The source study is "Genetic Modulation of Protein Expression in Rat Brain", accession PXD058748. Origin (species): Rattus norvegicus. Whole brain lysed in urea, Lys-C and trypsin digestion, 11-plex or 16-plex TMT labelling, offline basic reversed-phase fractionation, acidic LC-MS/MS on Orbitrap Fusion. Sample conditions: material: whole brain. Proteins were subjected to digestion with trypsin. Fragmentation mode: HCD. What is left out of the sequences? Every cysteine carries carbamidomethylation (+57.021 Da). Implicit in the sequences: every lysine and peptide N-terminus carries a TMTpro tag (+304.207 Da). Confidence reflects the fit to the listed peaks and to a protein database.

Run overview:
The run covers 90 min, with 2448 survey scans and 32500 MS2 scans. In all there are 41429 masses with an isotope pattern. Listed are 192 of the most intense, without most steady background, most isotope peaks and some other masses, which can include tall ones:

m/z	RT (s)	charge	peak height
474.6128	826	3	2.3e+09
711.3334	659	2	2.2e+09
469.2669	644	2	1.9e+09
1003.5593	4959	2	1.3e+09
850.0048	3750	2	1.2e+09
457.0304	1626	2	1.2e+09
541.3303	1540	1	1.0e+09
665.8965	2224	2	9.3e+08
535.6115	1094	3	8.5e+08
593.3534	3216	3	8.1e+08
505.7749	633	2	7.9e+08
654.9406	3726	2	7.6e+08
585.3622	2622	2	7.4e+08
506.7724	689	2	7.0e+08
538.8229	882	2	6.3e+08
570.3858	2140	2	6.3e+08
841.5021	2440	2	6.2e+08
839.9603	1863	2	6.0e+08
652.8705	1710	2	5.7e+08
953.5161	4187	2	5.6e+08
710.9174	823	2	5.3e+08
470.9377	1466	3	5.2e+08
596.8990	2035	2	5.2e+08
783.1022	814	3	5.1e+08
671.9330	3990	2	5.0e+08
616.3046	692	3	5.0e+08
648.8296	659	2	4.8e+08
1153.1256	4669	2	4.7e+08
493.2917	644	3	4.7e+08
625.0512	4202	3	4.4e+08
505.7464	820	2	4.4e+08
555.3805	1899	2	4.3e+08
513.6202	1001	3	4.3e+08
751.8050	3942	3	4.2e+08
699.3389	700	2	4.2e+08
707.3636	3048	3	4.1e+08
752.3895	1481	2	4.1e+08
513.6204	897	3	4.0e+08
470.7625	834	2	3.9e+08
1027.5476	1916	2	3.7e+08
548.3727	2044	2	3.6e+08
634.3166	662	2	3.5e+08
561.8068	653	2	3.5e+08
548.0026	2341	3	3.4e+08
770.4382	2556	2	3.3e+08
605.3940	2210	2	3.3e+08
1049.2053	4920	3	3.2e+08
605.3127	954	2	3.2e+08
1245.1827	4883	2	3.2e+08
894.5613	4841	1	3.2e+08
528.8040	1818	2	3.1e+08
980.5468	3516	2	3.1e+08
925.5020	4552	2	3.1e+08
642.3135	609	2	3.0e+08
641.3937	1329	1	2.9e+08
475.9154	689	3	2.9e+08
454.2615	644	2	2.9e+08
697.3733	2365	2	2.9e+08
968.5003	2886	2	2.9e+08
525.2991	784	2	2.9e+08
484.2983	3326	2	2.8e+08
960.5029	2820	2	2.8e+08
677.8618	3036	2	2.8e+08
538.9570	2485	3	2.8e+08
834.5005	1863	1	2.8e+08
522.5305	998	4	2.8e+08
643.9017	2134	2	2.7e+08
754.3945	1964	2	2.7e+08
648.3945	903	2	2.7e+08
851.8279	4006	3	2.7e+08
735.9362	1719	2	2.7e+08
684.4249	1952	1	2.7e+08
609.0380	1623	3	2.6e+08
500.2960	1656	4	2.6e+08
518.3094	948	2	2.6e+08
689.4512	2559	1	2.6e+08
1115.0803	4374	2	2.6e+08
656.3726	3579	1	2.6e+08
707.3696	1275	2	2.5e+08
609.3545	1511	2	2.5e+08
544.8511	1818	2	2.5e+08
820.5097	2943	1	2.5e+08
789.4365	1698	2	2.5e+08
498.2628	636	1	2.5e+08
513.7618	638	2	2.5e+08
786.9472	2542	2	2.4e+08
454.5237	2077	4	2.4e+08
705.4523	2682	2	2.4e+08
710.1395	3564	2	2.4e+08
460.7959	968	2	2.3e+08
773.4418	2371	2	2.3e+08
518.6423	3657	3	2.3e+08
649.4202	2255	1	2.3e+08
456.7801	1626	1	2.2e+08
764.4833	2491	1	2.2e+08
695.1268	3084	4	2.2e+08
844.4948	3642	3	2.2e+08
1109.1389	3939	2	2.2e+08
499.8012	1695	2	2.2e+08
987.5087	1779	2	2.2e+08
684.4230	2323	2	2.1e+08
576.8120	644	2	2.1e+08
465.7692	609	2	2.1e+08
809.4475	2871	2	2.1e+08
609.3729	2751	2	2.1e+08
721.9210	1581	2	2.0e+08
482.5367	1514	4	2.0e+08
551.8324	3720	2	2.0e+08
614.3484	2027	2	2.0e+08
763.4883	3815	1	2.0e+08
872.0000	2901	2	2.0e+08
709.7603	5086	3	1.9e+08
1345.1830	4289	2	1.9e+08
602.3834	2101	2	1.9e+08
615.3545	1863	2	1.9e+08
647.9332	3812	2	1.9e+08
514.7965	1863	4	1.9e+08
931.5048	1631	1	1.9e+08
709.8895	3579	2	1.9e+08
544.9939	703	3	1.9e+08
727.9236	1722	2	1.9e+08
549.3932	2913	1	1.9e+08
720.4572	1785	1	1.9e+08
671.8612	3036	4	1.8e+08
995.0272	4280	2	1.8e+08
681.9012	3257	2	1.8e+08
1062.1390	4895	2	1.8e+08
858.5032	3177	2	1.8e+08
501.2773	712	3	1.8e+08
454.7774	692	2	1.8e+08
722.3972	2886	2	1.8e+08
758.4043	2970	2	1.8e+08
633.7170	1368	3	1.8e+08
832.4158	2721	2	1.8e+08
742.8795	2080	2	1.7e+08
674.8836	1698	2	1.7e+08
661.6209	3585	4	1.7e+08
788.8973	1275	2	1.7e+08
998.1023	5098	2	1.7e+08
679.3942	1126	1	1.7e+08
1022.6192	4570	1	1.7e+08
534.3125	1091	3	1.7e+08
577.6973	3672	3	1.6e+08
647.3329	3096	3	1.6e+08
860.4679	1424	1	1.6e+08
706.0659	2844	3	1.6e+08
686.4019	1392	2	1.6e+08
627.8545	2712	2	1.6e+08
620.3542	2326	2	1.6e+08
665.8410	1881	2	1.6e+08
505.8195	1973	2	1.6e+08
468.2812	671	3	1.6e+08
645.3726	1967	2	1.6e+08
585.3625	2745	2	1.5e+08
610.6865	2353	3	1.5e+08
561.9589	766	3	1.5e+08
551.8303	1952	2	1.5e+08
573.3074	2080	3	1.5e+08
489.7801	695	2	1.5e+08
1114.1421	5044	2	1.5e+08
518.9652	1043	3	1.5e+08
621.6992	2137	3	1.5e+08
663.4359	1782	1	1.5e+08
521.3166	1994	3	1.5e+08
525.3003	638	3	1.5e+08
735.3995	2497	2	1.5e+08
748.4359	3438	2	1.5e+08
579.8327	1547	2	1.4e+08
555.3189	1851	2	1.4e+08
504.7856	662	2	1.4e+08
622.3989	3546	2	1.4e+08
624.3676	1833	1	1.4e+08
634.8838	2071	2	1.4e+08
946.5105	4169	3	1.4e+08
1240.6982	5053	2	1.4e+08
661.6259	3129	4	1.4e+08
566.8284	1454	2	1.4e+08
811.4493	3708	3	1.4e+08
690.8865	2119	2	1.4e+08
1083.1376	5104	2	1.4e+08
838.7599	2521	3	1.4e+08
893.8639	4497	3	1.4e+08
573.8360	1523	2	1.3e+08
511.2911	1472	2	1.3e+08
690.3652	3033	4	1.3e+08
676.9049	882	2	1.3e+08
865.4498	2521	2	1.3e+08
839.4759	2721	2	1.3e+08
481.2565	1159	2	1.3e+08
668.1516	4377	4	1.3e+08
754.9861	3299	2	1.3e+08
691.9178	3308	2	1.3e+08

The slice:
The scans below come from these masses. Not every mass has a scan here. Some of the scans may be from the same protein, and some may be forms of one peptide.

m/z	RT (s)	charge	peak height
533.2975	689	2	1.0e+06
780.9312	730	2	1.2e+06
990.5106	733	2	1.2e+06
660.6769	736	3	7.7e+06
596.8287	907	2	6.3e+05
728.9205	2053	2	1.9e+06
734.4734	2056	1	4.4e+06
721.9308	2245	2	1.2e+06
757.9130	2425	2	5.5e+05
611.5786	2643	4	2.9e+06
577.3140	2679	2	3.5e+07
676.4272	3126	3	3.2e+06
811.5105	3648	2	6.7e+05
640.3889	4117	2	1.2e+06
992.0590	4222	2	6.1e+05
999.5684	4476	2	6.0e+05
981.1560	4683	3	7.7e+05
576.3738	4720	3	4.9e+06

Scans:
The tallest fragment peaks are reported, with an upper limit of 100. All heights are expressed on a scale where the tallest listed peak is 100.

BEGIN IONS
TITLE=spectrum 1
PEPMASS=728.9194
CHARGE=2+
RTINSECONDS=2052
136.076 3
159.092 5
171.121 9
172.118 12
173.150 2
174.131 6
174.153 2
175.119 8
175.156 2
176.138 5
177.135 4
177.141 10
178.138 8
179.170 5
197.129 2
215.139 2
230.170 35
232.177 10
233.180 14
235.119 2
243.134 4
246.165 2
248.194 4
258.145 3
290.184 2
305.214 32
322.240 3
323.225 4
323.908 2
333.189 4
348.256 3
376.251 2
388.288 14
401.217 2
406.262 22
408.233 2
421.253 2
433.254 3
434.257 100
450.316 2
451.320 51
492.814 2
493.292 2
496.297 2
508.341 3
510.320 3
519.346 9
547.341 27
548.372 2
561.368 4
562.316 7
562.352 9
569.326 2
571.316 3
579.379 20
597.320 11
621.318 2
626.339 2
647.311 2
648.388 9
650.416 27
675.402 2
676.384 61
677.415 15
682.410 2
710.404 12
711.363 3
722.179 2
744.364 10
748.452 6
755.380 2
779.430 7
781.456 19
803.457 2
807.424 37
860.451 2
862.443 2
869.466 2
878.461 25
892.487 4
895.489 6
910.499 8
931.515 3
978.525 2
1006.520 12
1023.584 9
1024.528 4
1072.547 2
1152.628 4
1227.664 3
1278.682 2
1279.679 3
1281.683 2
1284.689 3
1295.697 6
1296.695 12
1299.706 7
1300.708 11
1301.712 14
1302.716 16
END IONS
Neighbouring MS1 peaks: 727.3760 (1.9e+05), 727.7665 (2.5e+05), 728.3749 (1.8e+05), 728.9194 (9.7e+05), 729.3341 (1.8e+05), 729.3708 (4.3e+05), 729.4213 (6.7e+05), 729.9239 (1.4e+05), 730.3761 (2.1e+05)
Peptide: EIEMAQK (99%)
Protein: Focal adhesion kinase 1 (Ptk2, O35346)
Assignments:
215.139  internal IE-CO
243.134  internal IE
305.214  cleaved tag
406.262  a1
434.257  b1
451.320  y1
519.346  a2
547.341  b2
561.368  y2-H2O
562.352  y2-NH3
579.379  y2
648.388  a3
650.416  y3
676.384  b3
779.430  a4
781.456  y4
807.424  b4
860.451  b5-H2O
878.461  b5
892.487  y5-H2O
910.499  y5
978.525  a6
1006.520  b6
1023.584  y6
Another precursor seems to contribute: EQLQAGWSVHPGAQTDR (3+), giving y1 175.119, b2 562.316, y6 647.311, b3 675.402, y7 744.364, b4 803.457, b6 931.515

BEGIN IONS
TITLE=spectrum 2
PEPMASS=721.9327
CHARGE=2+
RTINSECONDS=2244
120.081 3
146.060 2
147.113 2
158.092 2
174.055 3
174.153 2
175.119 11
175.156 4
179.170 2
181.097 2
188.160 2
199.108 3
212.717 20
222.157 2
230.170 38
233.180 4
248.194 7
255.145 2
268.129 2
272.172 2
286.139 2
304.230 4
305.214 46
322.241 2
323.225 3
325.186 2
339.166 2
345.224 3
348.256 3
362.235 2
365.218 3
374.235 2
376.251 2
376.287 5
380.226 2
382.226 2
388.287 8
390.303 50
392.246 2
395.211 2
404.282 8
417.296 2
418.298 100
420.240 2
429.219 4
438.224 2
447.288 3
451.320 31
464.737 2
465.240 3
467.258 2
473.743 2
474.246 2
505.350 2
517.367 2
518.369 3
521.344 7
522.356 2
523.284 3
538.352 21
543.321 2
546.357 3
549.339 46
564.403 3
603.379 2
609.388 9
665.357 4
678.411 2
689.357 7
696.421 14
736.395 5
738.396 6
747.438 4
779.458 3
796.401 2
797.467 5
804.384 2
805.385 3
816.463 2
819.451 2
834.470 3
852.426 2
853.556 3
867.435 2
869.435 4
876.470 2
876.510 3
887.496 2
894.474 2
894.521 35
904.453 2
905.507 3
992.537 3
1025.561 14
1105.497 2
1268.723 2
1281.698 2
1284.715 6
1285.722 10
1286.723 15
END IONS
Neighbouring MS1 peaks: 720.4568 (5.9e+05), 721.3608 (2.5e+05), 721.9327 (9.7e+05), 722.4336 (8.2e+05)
Peptide: IMPTSASK (99%)
Protein: Vesicle-associated membrane protein-associated protein B (Vapb, Q9Z269)
Assignments:
181.097  internal PT-H2O
199.108  internal PT
268.129  internal PTS-H2O
286.139  internal PTS
305.214  cleaved tag
390.303  a1
418.298  b1
451.320  y1
521.344  a2
538.352  y2
549.339  b2
609.388  y3
678.411  y4-H2O
696.421  y4
747.438  b4
779.458  y5-H2O
797.467  y5
816.463  b5-H2O
834.470  b5
876.510  y6-H2O
887.496  b6-H2O
894.521  y6
905.507  b6
992.537  b7
1025.561  y7

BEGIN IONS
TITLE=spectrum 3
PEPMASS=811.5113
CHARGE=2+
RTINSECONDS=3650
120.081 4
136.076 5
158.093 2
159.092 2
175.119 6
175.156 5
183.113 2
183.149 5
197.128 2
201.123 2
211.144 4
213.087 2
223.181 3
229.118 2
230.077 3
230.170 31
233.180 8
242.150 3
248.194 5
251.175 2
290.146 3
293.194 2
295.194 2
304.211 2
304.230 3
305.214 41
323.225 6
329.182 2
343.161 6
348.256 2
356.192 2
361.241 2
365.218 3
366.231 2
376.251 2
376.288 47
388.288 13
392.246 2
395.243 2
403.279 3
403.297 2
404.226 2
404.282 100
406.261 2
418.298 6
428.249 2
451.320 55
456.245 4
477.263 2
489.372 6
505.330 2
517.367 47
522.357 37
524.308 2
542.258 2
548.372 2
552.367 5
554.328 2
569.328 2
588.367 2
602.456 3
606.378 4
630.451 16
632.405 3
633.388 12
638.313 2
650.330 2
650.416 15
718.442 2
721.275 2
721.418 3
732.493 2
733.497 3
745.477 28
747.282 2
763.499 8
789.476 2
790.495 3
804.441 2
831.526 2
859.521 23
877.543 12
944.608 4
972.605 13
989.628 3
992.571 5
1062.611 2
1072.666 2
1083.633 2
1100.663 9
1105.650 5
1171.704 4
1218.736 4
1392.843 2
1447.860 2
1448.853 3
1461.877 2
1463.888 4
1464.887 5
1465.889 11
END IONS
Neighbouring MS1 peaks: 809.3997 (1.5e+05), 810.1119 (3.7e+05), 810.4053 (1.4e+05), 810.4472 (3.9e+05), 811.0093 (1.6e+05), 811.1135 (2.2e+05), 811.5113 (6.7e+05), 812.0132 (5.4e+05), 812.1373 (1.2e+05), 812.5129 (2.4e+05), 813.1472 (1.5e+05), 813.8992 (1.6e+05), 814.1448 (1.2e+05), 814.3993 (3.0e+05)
Peptide: VILDNLQAK (99%)
Protein: von Willebrand factor A domain-containing protein 8 (Vwa8, A0A0G2K3W1)
Assignments:
201.123  internal LD-CO
229.118  internal LD
230.077  internal DN
242.150  internal LQ
305.214  cleaved tag
343.161  internal LDN
356.192  internal NLQ
376.288  a1
404.282  b1
451.320  y1
456.245  internal ILDN
489.372  a2
505.330  y2-NH3
517.367  b2
522.357  y2
602.456  a3
630.451  b3
632.405  y3-H2O
633.388  y3-NH3
650.416  y3
745.477  b4
763.499  y4
831.526  a5
859.521  b5
877.543  y5
944.608  a6
972.605  b6
992.571  y6
1072.666  a7
1083.633  b7-NH3
1100.663  b7
1105.650  y7
1171.704  b8
1218.736  y8

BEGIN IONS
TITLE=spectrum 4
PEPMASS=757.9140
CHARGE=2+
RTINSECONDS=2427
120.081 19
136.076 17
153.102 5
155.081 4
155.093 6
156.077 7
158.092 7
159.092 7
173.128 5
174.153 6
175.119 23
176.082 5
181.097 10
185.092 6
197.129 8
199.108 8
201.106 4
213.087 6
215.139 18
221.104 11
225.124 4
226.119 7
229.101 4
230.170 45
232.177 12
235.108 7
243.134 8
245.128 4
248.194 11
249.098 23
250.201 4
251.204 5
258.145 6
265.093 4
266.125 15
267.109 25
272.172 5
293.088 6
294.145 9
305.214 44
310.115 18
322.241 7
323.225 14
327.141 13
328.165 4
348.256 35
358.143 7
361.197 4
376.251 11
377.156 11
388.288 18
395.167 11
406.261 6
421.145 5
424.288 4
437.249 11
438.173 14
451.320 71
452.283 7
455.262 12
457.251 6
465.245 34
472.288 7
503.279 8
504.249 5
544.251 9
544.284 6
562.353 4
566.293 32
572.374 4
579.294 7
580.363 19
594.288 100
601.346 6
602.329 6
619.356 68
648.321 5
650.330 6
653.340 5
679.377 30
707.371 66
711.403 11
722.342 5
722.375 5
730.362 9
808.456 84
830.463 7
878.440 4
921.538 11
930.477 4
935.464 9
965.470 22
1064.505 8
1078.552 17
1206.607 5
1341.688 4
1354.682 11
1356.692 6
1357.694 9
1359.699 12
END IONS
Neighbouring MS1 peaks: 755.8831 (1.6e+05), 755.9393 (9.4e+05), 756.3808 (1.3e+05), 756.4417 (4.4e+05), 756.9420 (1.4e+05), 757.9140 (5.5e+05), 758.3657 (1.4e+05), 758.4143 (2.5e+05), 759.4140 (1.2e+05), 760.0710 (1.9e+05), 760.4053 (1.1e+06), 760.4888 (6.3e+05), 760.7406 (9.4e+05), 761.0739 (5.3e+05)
Peptide: CELPMEK (99%)
Protein: TIAM Rac1 associated GEF 2 (Tiam2, D3ZMS5)
Assignments:
305.214  cleaved tag
358.143  internal PME
437.249  a1
451.320  y1
465.245  b1
562.353  y2-H2O
566.293  a2
580.363  y2
594.288  b2
679.377  a3
707.371  b3
711.403  y3
808.456  y4
921.538  y5
935.464  b5
1064.505  b6

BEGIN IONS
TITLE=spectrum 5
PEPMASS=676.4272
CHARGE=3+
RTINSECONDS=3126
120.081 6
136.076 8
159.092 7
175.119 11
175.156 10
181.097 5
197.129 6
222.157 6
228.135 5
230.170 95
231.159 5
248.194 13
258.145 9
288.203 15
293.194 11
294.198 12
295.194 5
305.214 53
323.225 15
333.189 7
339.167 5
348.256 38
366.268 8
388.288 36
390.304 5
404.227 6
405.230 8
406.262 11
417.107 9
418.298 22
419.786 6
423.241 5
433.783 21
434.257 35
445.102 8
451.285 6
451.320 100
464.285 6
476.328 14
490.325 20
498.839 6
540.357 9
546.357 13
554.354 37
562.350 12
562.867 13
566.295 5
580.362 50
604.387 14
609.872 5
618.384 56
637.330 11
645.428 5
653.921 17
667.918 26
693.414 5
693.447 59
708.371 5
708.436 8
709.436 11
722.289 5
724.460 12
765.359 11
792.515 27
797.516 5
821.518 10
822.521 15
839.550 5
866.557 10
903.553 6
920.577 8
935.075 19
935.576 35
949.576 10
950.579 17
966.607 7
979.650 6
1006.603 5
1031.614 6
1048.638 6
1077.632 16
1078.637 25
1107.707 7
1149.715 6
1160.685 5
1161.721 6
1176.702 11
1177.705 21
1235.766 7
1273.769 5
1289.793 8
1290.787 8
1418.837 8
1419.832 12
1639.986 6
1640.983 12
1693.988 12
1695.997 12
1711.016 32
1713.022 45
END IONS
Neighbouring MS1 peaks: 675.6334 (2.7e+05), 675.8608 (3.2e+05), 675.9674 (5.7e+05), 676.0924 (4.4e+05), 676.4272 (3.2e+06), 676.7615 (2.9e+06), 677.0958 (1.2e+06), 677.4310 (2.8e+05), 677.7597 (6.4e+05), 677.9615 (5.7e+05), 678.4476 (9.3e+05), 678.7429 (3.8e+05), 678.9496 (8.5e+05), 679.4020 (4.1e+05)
Peptide: EKLQQVLEK (99%)
Protein: Saccharopine dehydrogenase-like oxidoreductase (Sccpdh, Q6AY30)
Assignments:
305.214  cleaved tag
406.262  a1
433.783  b2^2
434.257  b1
451.320  y1
490.325  b3^2
554.354  b4^2
562.350  y2-H2O
580.362  y2
609.872  b5-NH3^2
618.384  b5^2
667.918  b6^2
693.447  y3
724.460  b7^2
792.515  y4
797.516  y8^2
866.557  b2
903.553  y5-NH3
920.577  y5
979.650  b3
1031.614  y6-NH3
1048.638  y6
1107.707  b4
1161.721  y7
1235.766  b5

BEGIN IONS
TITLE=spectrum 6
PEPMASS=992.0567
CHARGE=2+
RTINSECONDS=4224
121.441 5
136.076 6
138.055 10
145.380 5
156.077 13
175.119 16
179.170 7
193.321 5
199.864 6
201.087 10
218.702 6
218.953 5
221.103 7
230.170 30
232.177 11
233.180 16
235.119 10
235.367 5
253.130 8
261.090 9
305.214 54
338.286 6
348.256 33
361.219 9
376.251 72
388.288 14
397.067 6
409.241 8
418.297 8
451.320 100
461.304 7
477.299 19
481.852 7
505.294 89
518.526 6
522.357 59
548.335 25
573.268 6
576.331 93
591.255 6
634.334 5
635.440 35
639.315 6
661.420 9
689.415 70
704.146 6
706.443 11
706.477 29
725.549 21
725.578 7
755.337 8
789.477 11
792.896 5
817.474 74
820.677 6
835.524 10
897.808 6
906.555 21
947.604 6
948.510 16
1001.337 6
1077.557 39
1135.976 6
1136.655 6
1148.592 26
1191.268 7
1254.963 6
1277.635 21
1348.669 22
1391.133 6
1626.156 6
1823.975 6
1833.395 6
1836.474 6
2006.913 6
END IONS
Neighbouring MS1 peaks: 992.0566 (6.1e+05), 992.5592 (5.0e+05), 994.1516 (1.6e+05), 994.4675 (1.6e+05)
Peptide: AEALQMEAEALAK (99%)
Protein: Phosphatidylinositol 4-phosphate 3-kinase C2 domain-containing subunit alpha (Pik3c2a, D3ZTF6)
Assignments:
201.087  internal EA
261.090  internal ME
305.214  cleaved tag
348.256  a1
376.251  b1
451.320  y1
477.299  a2
505.294  b2
522.357  y2
548.335  a3
576.331  b3
635.440  y3
661.420  a4
689.415  b4
706.477  y4
789.477  a5
817.474  b5
835.524  y5
906.555  y6
948.510  b6
1077.557  b7
1148.592  b8
1277.635  b9
1348.669  b10

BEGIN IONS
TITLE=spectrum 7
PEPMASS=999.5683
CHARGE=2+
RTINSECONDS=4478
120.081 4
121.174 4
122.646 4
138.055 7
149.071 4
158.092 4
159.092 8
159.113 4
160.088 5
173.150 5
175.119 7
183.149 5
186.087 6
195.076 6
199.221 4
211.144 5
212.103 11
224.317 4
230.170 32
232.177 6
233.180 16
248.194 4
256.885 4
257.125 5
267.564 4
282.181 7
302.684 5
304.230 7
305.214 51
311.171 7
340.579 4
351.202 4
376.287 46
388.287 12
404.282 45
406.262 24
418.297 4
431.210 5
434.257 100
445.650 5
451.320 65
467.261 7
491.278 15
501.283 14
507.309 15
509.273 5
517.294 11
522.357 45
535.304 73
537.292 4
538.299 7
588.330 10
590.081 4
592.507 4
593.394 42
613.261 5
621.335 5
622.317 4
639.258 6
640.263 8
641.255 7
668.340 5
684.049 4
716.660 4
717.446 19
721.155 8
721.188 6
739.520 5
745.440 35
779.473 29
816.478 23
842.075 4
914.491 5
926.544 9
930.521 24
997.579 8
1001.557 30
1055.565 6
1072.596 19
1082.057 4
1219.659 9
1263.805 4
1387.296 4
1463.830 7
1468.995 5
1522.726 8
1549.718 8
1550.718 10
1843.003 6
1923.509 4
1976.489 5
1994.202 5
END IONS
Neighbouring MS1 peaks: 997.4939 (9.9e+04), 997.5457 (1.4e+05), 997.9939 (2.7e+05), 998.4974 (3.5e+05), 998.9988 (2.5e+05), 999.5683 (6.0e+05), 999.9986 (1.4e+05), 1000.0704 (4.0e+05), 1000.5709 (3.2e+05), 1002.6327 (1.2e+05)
Peptide: ETPLANAAFWAAK (99%)
Protein: Ankyrin repeat domain 29 (Ankrd29, A0A8I6A693)
Assignments:
120.081  imm. F
158.092  internal AN-CO
159.092  imm. W
183.149  internal PL-CO
186.087  internal AN
211.144  internal PL
257.125  internal ANA
282.181  internal PLA
305.214  cleaved tag
406.262  a1
434.257  b1
451.320  y1
467.261  internal PLANA
507.309  a2
517.294  b2-H2O
522.357  y2
535.304  b2
538.299  internal PLANAA
593.394  y3
717.446  a4
745.440  b4
779.473  y4
816.478  b5
926.544  y5
930.521  b6
997.579  y6
1001.557  b7
1055.565  b8-NH3
1072.596  b8
1219.659  b9
1463.830  y11

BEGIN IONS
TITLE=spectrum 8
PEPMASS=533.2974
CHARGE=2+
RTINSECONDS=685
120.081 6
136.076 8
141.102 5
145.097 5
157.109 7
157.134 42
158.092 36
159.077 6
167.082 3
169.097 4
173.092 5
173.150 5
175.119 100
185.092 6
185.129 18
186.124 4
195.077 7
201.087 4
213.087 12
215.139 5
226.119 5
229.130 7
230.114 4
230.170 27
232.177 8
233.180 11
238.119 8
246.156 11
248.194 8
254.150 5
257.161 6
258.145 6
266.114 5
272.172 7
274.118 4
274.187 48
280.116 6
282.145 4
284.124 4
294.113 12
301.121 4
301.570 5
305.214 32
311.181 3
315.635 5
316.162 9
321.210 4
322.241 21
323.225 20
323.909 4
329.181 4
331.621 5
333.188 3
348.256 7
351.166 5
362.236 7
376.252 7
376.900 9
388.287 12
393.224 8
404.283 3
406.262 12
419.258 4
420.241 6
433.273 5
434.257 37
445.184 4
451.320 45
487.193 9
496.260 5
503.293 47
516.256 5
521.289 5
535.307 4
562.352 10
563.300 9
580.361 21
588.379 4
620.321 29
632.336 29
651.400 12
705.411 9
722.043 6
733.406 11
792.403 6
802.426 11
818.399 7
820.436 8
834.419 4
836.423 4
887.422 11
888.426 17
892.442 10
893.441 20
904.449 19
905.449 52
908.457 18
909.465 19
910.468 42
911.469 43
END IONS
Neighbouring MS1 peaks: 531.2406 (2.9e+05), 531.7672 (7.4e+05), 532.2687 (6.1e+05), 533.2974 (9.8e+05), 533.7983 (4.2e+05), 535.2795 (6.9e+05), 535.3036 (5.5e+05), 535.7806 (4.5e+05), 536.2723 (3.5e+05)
Peptide: EEGLSAR (98%)
Protein: Vesicle-associated membrane protein-associated protein B (Vapb, Q9Z269)
Assignments:
157.109  y1-H2O
158.092  y1-NH3
175.119  y1
229.130  y2-NH3
246.156  y2
258.145  internal GLS
305.214  cleaved tag
316.162  y3-NH3
329.181  internal GLSA
333.188  y3
406.262  a1
434.257  b1
503.293  y5
535.307  a2
563.300  b2
620.321  b3
632.336  y6
705.411  a4
733.406  b4
802.426  b5-H2O
820.436  b5

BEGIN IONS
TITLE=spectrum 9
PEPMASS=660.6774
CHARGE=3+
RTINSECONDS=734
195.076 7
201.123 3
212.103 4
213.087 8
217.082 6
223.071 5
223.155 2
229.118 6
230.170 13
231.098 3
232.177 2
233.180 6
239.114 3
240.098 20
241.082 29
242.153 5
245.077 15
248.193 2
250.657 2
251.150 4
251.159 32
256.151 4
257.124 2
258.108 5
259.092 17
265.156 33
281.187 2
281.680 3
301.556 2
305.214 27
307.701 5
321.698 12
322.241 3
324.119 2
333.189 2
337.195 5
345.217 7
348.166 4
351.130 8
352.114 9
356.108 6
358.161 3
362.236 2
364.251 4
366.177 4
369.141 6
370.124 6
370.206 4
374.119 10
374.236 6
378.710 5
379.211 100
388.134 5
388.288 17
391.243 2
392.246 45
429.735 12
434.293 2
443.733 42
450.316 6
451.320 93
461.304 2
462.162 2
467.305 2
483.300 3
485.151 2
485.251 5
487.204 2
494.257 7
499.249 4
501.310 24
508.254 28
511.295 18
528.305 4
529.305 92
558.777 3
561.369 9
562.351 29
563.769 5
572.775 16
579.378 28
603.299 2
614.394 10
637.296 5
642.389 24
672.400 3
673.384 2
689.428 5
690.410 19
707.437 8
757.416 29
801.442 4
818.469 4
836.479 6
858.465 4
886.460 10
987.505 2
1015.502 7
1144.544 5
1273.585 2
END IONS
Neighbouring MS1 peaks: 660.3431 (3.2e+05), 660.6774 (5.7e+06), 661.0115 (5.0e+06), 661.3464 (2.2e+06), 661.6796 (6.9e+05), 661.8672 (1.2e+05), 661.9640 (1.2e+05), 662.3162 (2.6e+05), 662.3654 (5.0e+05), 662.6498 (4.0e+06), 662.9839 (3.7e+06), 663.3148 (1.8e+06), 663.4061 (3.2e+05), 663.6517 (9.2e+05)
Peptide: SHLDEEEEQQK (99%)
Protein: Phosducin-like protein (Pdcl, Q63737)
Assignments:
201.123  internal LD-CO
217.082  internal DE-CO
223.155  internal HL-CO
229.118  internal LD
231.098  internal EE-CO
240.098  internal EQ-H2O
241.082  internal EE-H2O
245.077  internal DE
251.150  internal HL
256.151  b2-H2O^2
257.124  internal QQ
258.108  internal EQ
259.092  internal EE
265.156  b2^2
281.680  y2-NH3^2
305.214  cleaved tag
321.698  b3^2
356.108  internal DEE-H2O
358.161  internal LDE
364.251  a1
366.177  internal HLD
370.124  internal EEE-H2O
370.206  b4-H2O^2
374.119  internal DEE
379.211  b4^2
388.134  internal EEE
392.246  b1
434.293  y1-NH3
443.733  b5^2
451.320  y1
487.204  internal LDEE
499.249  b6-H2O^2
501.310  a2
508.254  b6^2
511.295  b2-H2O
529.305  b2
561.369  y2-H2O
562.351  y2-NH3
563.769  b7-H2O^2
572.775  b7^2
579.378  y2
603.299  y7-H2O^2
614.394  a3
637.296  b8^2
642.389  b3
689.428  y3-H2O
690.410  y3-NH3
707.437  y3
757.416  b4
818.469  y4-H2O
836.479  y4
858.465  a5
886.460  b5
987.505  a6
1015.502  b6
1144.544  b7
1273.585  b8

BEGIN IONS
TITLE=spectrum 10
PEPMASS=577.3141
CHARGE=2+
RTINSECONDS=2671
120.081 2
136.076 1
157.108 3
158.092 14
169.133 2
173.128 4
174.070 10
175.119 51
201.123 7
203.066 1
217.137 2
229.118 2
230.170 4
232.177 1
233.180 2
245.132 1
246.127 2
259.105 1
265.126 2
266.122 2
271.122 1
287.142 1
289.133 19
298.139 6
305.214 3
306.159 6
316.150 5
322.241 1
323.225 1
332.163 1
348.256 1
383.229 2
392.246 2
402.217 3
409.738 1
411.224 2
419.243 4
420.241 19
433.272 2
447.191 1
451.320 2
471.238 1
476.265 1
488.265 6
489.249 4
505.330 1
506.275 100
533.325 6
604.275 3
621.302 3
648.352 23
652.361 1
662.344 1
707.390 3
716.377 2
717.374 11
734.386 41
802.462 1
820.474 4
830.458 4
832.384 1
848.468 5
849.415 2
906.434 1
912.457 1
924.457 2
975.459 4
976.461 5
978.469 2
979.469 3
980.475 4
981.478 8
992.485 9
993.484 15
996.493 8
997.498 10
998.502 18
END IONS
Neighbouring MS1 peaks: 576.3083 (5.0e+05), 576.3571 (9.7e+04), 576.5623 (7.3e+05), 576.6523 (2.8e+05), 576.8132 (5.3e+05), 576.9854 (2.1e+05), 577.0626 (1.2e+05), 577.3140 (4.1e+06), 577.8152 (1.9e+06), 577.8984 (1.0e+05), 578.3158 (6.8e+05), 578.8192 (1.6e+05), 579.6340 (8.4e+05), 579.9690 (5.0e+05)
Peptide: DIDSLMR (99%)
Protein: Phospholipid-transporting ATPase (Atp8a1, A6JDA0)
Assignments:
157.108  y1-H2O
158.092  y1-NH3
173.128  internal SL-CO
175.119  y1
201.123  internal SL
203.066  internal DS
217.137  internal LM-CO
229.118  internal ID
245.132  internal LM
289.133  y2-NH3
298.139  internal IDS-H2O
305.214  cleaved tag
306.159  y2
316.150  internal IDS
332.163  internal SLM
392.246  a1
402.217  y3-NH3
419.243  y3
420.241  b1
447.191  internal DSLM
488.265  y4-H2O
489.249  y4-NH3
505.330  a2
506.275  y4
533.325  b2
604.275  y5-NH3
621.302  y5
648.352  b3
716.377  y6-H2O
717.374  b4-H2O
734.386  y6
820.474  a5
830.458  b5-H2O
848.468  b5

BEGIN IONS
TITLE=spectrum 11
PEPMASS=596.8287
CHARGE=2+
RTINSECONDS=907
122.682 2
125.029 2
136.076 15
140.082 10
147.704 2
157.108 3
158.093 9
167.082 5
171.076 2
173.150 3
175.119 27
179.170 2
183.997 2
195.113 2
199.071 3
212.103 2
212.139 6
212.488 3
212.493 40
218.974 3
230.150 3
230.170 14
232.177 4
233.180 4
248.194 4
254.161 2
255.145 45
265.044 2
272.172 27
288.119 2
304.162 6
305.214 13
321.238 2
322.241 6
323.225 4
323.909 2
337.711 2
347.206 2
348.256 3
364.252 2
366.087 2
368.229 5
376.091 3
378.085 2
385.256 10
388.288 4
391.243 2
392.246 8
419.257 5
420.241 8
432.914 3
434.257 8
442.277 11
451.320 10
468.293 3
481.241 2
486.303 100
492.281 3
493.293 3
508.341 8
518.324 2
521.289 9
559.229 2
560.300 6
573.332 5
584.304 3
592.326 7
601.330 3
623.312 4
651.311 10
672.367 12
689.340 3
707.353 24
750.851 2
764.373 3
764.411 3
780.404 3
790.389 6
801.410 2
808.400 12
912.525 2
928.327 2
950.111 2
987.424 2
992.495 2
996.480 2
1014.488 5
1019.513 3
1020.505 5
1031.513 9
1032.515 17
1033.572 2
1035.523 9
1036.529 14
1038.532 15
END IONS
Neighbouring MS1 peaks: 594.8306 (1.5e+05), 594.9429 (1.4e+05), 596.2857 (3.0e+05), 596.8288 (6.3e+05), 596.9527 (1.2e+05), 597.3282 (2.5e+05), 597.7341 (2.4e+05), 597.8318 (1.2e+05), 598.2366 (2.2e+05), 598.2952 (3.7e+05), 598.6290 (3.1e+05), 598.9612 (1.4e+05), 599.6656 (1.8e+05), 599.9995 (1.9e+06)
Peptide: SEADTLPR (99%)
Protein: Hepatic and glial cell adhesion molecule (Hepacam, A0A8I6B3X3)
Assignments:
157.108  y1-H2O
158.093  y1-NH3
175.119  y1
254.161  y2-H2O
255.145  y2-NH3
272.172  y2
288.119  internal ADT
305.214  cleaved tag
364.252  a1
368.229  y3-NH3
385.256  y3
392.246  b1
468.293  y4-H2O
486.303  y4
493.293  a2
521.289  b2
584.304  y5-NH3
592.326  b3
601.330  y5
672.367  y6
689.340  b4-H2O
707.353  b4
780.404  a5
790.389  b5-H2O
801.410  y7
808.400  b5

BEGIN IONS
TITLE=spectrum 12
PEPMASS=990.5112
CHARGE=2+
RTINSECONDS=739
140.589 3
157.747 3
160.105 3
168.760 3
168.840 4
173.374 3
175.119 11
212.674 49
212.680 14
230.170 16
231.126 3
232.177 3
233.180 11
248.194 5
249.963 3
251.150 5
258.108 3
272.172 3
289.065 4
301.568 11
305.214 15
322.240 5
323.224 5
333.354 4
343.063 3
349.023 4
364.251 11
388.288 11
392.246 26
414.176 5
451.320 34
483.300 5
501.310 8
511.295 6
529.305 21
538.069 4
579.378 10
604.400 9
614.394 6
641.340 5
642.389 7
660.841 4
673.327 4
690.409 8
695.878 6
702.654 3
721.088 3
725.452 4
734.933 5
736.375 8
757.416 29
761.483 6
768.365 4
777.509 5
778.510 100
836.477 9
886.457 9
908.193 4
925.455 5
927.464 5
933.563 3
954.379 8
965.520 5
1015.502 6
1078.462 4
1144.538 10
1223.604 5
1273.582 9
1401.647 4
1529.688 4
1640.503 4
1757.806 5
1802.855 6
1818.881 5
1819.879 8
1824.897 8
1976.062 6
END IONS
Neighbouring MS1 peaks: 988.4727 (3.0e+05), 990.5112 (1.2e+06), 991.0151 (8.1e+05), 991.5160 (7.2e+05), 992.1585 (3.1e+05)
The same neutral mass as scan 9, in a different charge state and at about the same time. Shared peaks include scan 9's b4, b5, b6, b7, b8, y1, y2 and y4.
Peptide: SHLDEEEEQQK (99%)
Protein: Phosducin-like protein (Pdcl, Q63737)
Assignments:
305.214  cleaved tag
364.251  a1
392.246  b1
451.320  y1
501.310  a2
511.295  b2-H2O
529.305  b2
579.378  y2
614.394  a3
642.389  b3
690.409  y3-NH3
757.416  b4
836.477  y4
886.457  b5
965.520  y5
1015.502  b6
1144.538  b7
1223.604  y7
1273.582  b8
1401.647  b9
1529.688  b10

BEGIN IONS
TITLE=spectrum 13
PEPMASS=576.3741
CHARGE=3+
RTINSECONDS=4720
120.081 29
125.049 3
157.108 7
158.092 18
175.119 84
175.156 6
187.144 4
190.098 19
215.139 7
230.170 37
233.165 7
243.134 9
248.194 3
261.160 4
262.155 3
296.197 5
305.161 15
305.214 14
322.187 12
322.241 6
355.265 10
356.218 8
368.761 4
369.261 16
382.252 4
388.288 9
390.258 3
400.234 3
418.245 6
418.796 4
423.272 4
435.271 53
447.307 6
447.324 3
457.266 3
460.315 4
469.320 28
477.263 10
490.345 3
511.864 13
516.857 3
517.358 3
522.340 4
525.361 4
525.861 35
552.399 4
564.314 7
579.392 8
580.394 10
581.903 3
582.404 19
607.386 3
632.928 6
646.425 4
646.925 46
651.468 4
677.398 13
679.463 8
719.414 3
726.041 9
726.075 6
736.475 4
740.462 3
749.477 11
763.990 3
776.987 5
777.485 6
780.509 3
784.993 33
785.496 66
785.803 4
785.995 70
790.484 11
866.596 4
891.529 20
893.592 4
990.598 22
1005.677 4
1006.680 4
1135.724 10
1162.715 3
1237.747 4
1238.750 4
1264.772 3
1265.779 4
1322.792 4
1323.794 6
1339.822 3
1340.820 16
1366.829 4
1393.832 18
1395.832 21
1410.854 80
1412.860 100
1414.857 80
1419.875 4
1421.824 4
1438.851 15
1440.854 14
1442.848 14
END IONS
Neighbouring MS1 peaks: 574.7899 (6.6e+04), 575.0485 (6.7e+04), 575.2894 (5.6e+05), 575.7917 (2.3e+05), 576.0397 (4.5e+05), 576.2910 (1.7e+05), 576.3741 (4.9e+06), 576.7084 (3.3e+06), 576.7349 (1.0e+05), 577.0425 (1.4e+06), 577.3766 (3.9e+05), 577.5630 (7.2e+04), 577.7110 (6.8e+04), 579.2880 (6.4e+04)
Peptide: KVTILELFR (99%)
Protein: Solute carrier family 2, facilitated glucose transporter member 1 (Slc2a1, P11167)
Assignments:
120.081  imm. F
157.108  y1-H2O
158.092  y1-NH3
175.119  y1
305.161  y2-NH3
305.214  cleaved tag
322.187  y2
356.218  internal ILE
369.261  b1^2
418.245  y3-NH3
418.796  b2^2
435.271  y3
457.266  internal TILE
460.315  b3-H2O^2
469.320  b3^2
516.857  b4-H2O^2
517.358  b4-H2O^2 13C
525.861  b4^2
564.314  y4
582.404  b5^2
646.925  b6^2
677.398  y5
790.484  y6
891.529  y7
990.598  y8

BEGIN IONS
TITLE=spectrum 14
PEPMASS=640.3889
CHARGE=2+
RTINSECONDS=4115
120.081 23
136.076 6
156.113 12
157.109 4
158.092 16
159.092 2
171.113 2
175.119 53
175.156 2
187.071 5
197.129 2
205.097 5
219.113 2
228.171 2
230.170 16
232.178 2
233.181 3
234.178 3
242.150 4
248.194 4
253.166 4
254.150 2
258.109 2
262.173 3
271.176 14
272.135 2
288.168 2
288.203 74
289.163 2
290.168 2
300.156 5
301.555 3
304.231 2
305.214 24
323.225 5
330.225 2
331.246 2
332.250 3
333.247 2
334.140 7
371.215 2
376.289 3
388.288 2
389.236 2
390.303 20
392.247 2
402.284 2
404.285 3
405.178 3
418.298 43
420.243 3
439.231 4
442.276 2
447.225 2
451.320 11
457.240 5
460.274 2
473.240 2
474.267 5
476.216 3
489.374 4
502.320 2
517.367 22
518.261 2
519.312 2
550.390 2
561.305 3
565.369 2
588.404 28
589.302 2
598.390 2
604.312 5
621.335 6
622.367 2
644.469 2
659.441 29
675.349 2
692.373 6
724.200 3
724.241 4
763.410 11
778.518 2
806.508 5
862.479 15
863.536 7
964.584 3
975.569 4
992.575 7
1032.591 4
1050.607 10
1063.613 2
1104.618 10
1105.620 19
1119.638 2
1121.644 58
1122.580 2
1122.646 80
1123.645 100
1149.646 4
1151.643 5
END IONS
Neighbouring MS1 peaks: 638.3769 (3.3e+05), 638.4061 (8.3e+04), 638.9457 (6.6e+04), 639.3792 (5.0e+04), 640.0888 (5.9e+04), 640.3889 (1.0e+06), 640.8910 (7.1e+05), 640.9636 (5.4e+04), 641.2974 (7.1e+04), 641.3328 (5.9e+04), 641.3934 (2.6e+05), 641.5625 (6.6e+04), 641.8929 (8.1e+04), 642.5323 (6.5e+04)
Peptide: LVAAFGELR (99%)
Protein: von Willebrand factor A domain-containing protein 8 (Vwa8, A0A0G2K3W1)
Assignments:
120.081  imm. F
157.109  y1-H2O
158.092  y1-NH3
171.113  internal VA
175.119  y1
187.071  internal GE
205.097  internal FG
219.113  internal AF
242.150  internal VAA
271.176  y2-NH3
288.203  y2
300.156  internal GEL
305.214  cleaved tag
334.140  internal FGE
390.303  a1
405.178  internal AFGE
418.298  b1
447.225  internal FGEL
457.240  y4-NH3
474.267  y4
489.374  a2
517.367  b2
588.404  b3
604.312  y5-NH3
621.335  y5
659.441  b4
675.349  y6-NH3
692.373  y6
763.410  y7
778.518  a5
806.508  b5
862.479  y8
863.536  b6
964.584  a7
992.575  b7

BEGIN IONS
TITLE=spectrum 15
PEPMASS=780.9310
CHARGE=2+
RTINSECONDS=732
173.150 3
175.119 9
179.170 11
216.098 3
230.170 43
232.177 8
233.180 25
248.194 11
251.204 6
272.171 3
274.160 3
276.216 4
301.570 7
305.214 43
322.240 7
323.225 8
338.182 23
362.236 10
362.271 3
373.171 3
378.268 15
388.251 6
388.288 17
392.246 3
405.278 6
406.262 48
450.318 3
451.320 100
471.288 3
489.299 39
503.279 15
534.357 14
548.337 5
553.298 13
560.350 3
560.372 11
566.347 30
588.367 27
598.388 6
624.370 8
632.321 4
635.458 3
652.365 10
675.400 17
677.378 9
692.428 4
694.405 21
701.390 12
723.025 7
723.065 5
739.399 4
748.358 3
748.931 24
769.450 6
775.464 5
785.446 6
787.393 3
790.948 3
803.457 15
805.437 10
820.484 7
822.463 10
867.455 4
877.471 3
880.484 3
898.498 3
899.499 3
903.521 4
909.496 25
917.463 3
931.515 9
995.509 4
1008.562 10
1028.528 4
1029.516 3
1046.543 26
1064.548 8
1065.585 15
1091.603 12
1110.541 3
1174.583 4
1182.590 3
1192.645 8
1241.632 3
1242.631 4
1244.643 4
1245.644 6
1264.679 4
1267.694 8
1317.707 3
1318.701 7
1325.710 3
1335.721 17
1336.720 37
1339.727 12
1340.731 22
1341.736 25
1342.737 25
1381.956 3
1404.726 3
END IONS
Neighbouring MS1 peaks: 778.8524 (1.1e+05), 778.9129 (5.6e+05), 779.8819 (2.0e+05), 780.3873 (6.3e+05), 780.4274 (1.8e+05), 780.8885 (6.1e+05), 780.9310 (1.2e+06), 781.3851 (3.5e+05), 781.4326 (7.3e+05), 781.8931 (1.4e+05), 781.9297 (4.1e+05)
Peptide: TM[Oxidation]VSQQDK (99%)
Protein: ATP-binding cassette sub-family D member 3 (Abcd3, P16970)
Assignments:
305.214  cleaved tag
378.268  a1
406.262  b1
451.320  y1
489.299  b2-CH4SO
548.337  y2-H2O
553.298  b2
566.347  y2
588.367  b3-CH4SO
624.370  a3
652.365  b3
675.400  b4-CH4SO
677.378  y3-NH3
694.405  y3
739.399  b4
748.931  precursor-CH4SO^2
803.457  b5-CH4SO
805.437  y4-NH3
822.463  y4
867.455  b5
909.496  y5
931.515  b6-CH4SO
995.509  b6
1008.562  y6
1046.543  b7-CH4SO
1091.603  y7-CH4SO
1110.541  b7

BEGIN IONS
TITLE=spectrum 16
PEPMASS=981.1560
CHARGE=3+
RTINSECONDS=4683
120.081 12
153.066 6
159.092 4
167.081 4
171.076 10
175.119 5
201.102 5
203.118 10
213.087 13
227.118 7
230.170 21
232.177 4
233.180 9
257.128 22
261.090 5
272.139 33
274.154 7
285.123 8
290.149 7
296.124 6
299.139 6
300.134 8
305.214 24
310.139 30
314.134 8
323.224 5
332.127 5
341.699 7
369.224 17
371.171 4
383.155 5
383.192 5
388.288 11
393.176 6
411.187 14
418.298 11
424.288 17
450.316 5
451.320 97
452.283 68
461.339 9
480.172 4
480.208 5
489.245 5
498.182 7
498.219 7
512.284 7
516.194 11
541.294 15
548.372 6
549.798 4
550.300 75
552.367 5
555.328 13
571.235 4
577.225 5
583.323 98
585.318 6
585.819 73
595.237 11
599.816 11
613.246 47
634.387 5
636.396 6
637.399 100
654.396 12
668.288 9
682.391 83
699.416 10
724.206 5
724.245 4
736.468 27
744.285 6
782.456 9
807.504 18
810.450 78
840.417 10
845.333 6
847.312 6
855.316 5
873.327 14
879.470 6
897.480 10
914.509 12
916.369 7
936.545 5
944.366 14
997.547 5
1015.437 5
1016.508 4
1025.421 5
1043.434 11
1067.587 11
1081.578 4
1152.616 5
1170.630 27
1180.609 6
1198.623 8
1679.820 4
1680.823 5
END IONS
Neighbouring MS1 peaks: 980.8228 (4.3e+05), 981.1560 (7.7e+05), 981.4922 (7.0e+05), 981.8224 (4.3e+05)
Peptide: FMVQSM[Oxidation]FAPPDTSDMEAVWK (98%)
Protein: Vesicle-associated membrane protein-associated protein B (Vapb, Q9Z269)
Assignments:
120.081  imm. F
159.092  imm. W
213.087  internal PD
261.090  internal ME
296.124  internal PDT-H2O
305.214  cleaved tag
310.139  internal PPD
314.134  internal PDT
332.127  internal MEA
411.187  internal PPDT
424.288  a1
451.320  y1
452.283  b1
498.219  internal PPDTS
516.194  internal PDTSD
555.328  a2
583.323  b2
613.246  internal PPDTSD
637.399  y2
654.396  a3
682.391  b3
736.468  y3
782.456  a4
807.504  y4
810.450  b4
840.417  y12^2
879.470  b5-H2O
897.480  b5
936.545  y5
1067.587  y6
1198.623  b8-CH4SO
1679.820  y12
1680.823  y12 13C

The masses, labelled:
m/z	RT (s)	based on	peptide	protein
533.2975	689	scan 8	EEGLSAR	Vapb
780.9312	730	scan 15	TM[Oxidation]VSQQDK	Abcd3
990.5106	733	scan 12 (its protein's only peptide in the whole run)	SHLDEEEEQQK	Pdcl (rests on one peptide)
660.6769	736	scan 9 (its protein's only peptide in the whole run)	SHLDEEEEQQK	Pdcl (rests on one peptide)
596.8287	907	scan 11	SEADTLPR	Hepacam
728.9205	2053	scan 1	EIEMAQK	Ptk2
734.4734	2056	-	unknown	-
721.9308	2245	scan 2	IMPTSASK	Vapb
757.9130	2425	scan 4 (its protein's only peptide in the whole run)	CELPMEK	Tiam2 (rests on one peptide)
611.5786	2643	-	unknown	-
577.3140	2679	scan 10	DIDSLMR	Atp8a1
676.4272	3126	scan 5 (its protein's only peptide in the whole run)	EKLQQVLEK	Sccpdh (rests on one peptide)
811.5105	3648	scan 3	VILDNLQAK	Vwa8
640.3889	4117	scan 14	LVAAFGELR	Vwa8
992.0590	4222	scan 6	AEALQMEAEALAK	Pik3c2a
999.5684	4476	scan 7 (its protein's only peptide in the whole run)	ETPLANAAFWAAK	Ankrd29 (rests on one peptide)
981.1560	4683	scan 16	FMVQSM[Oxidation]FAPPDTSDMEAVWK	Vapb
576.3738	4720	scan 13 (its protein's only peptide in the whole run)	KVTILELFR	Slc2a1 (rests on one peptide)

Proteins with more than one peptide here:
- Scans 2, 8 and 16: 3 peptides of Vesicle-associated membrane protein-associated protein B (Vapb, Q9Z269). These scans cover residues 88-107, 140-147 and 217-223 of its 243 residues.
- Scans 3 and 14: 2 peptides of von Willebrand factor A domain-containing protein 8 (Vwa8, A0A0G2K3W1). These scans cover residues 954-962 and 1656-1664 of its 1905 residues.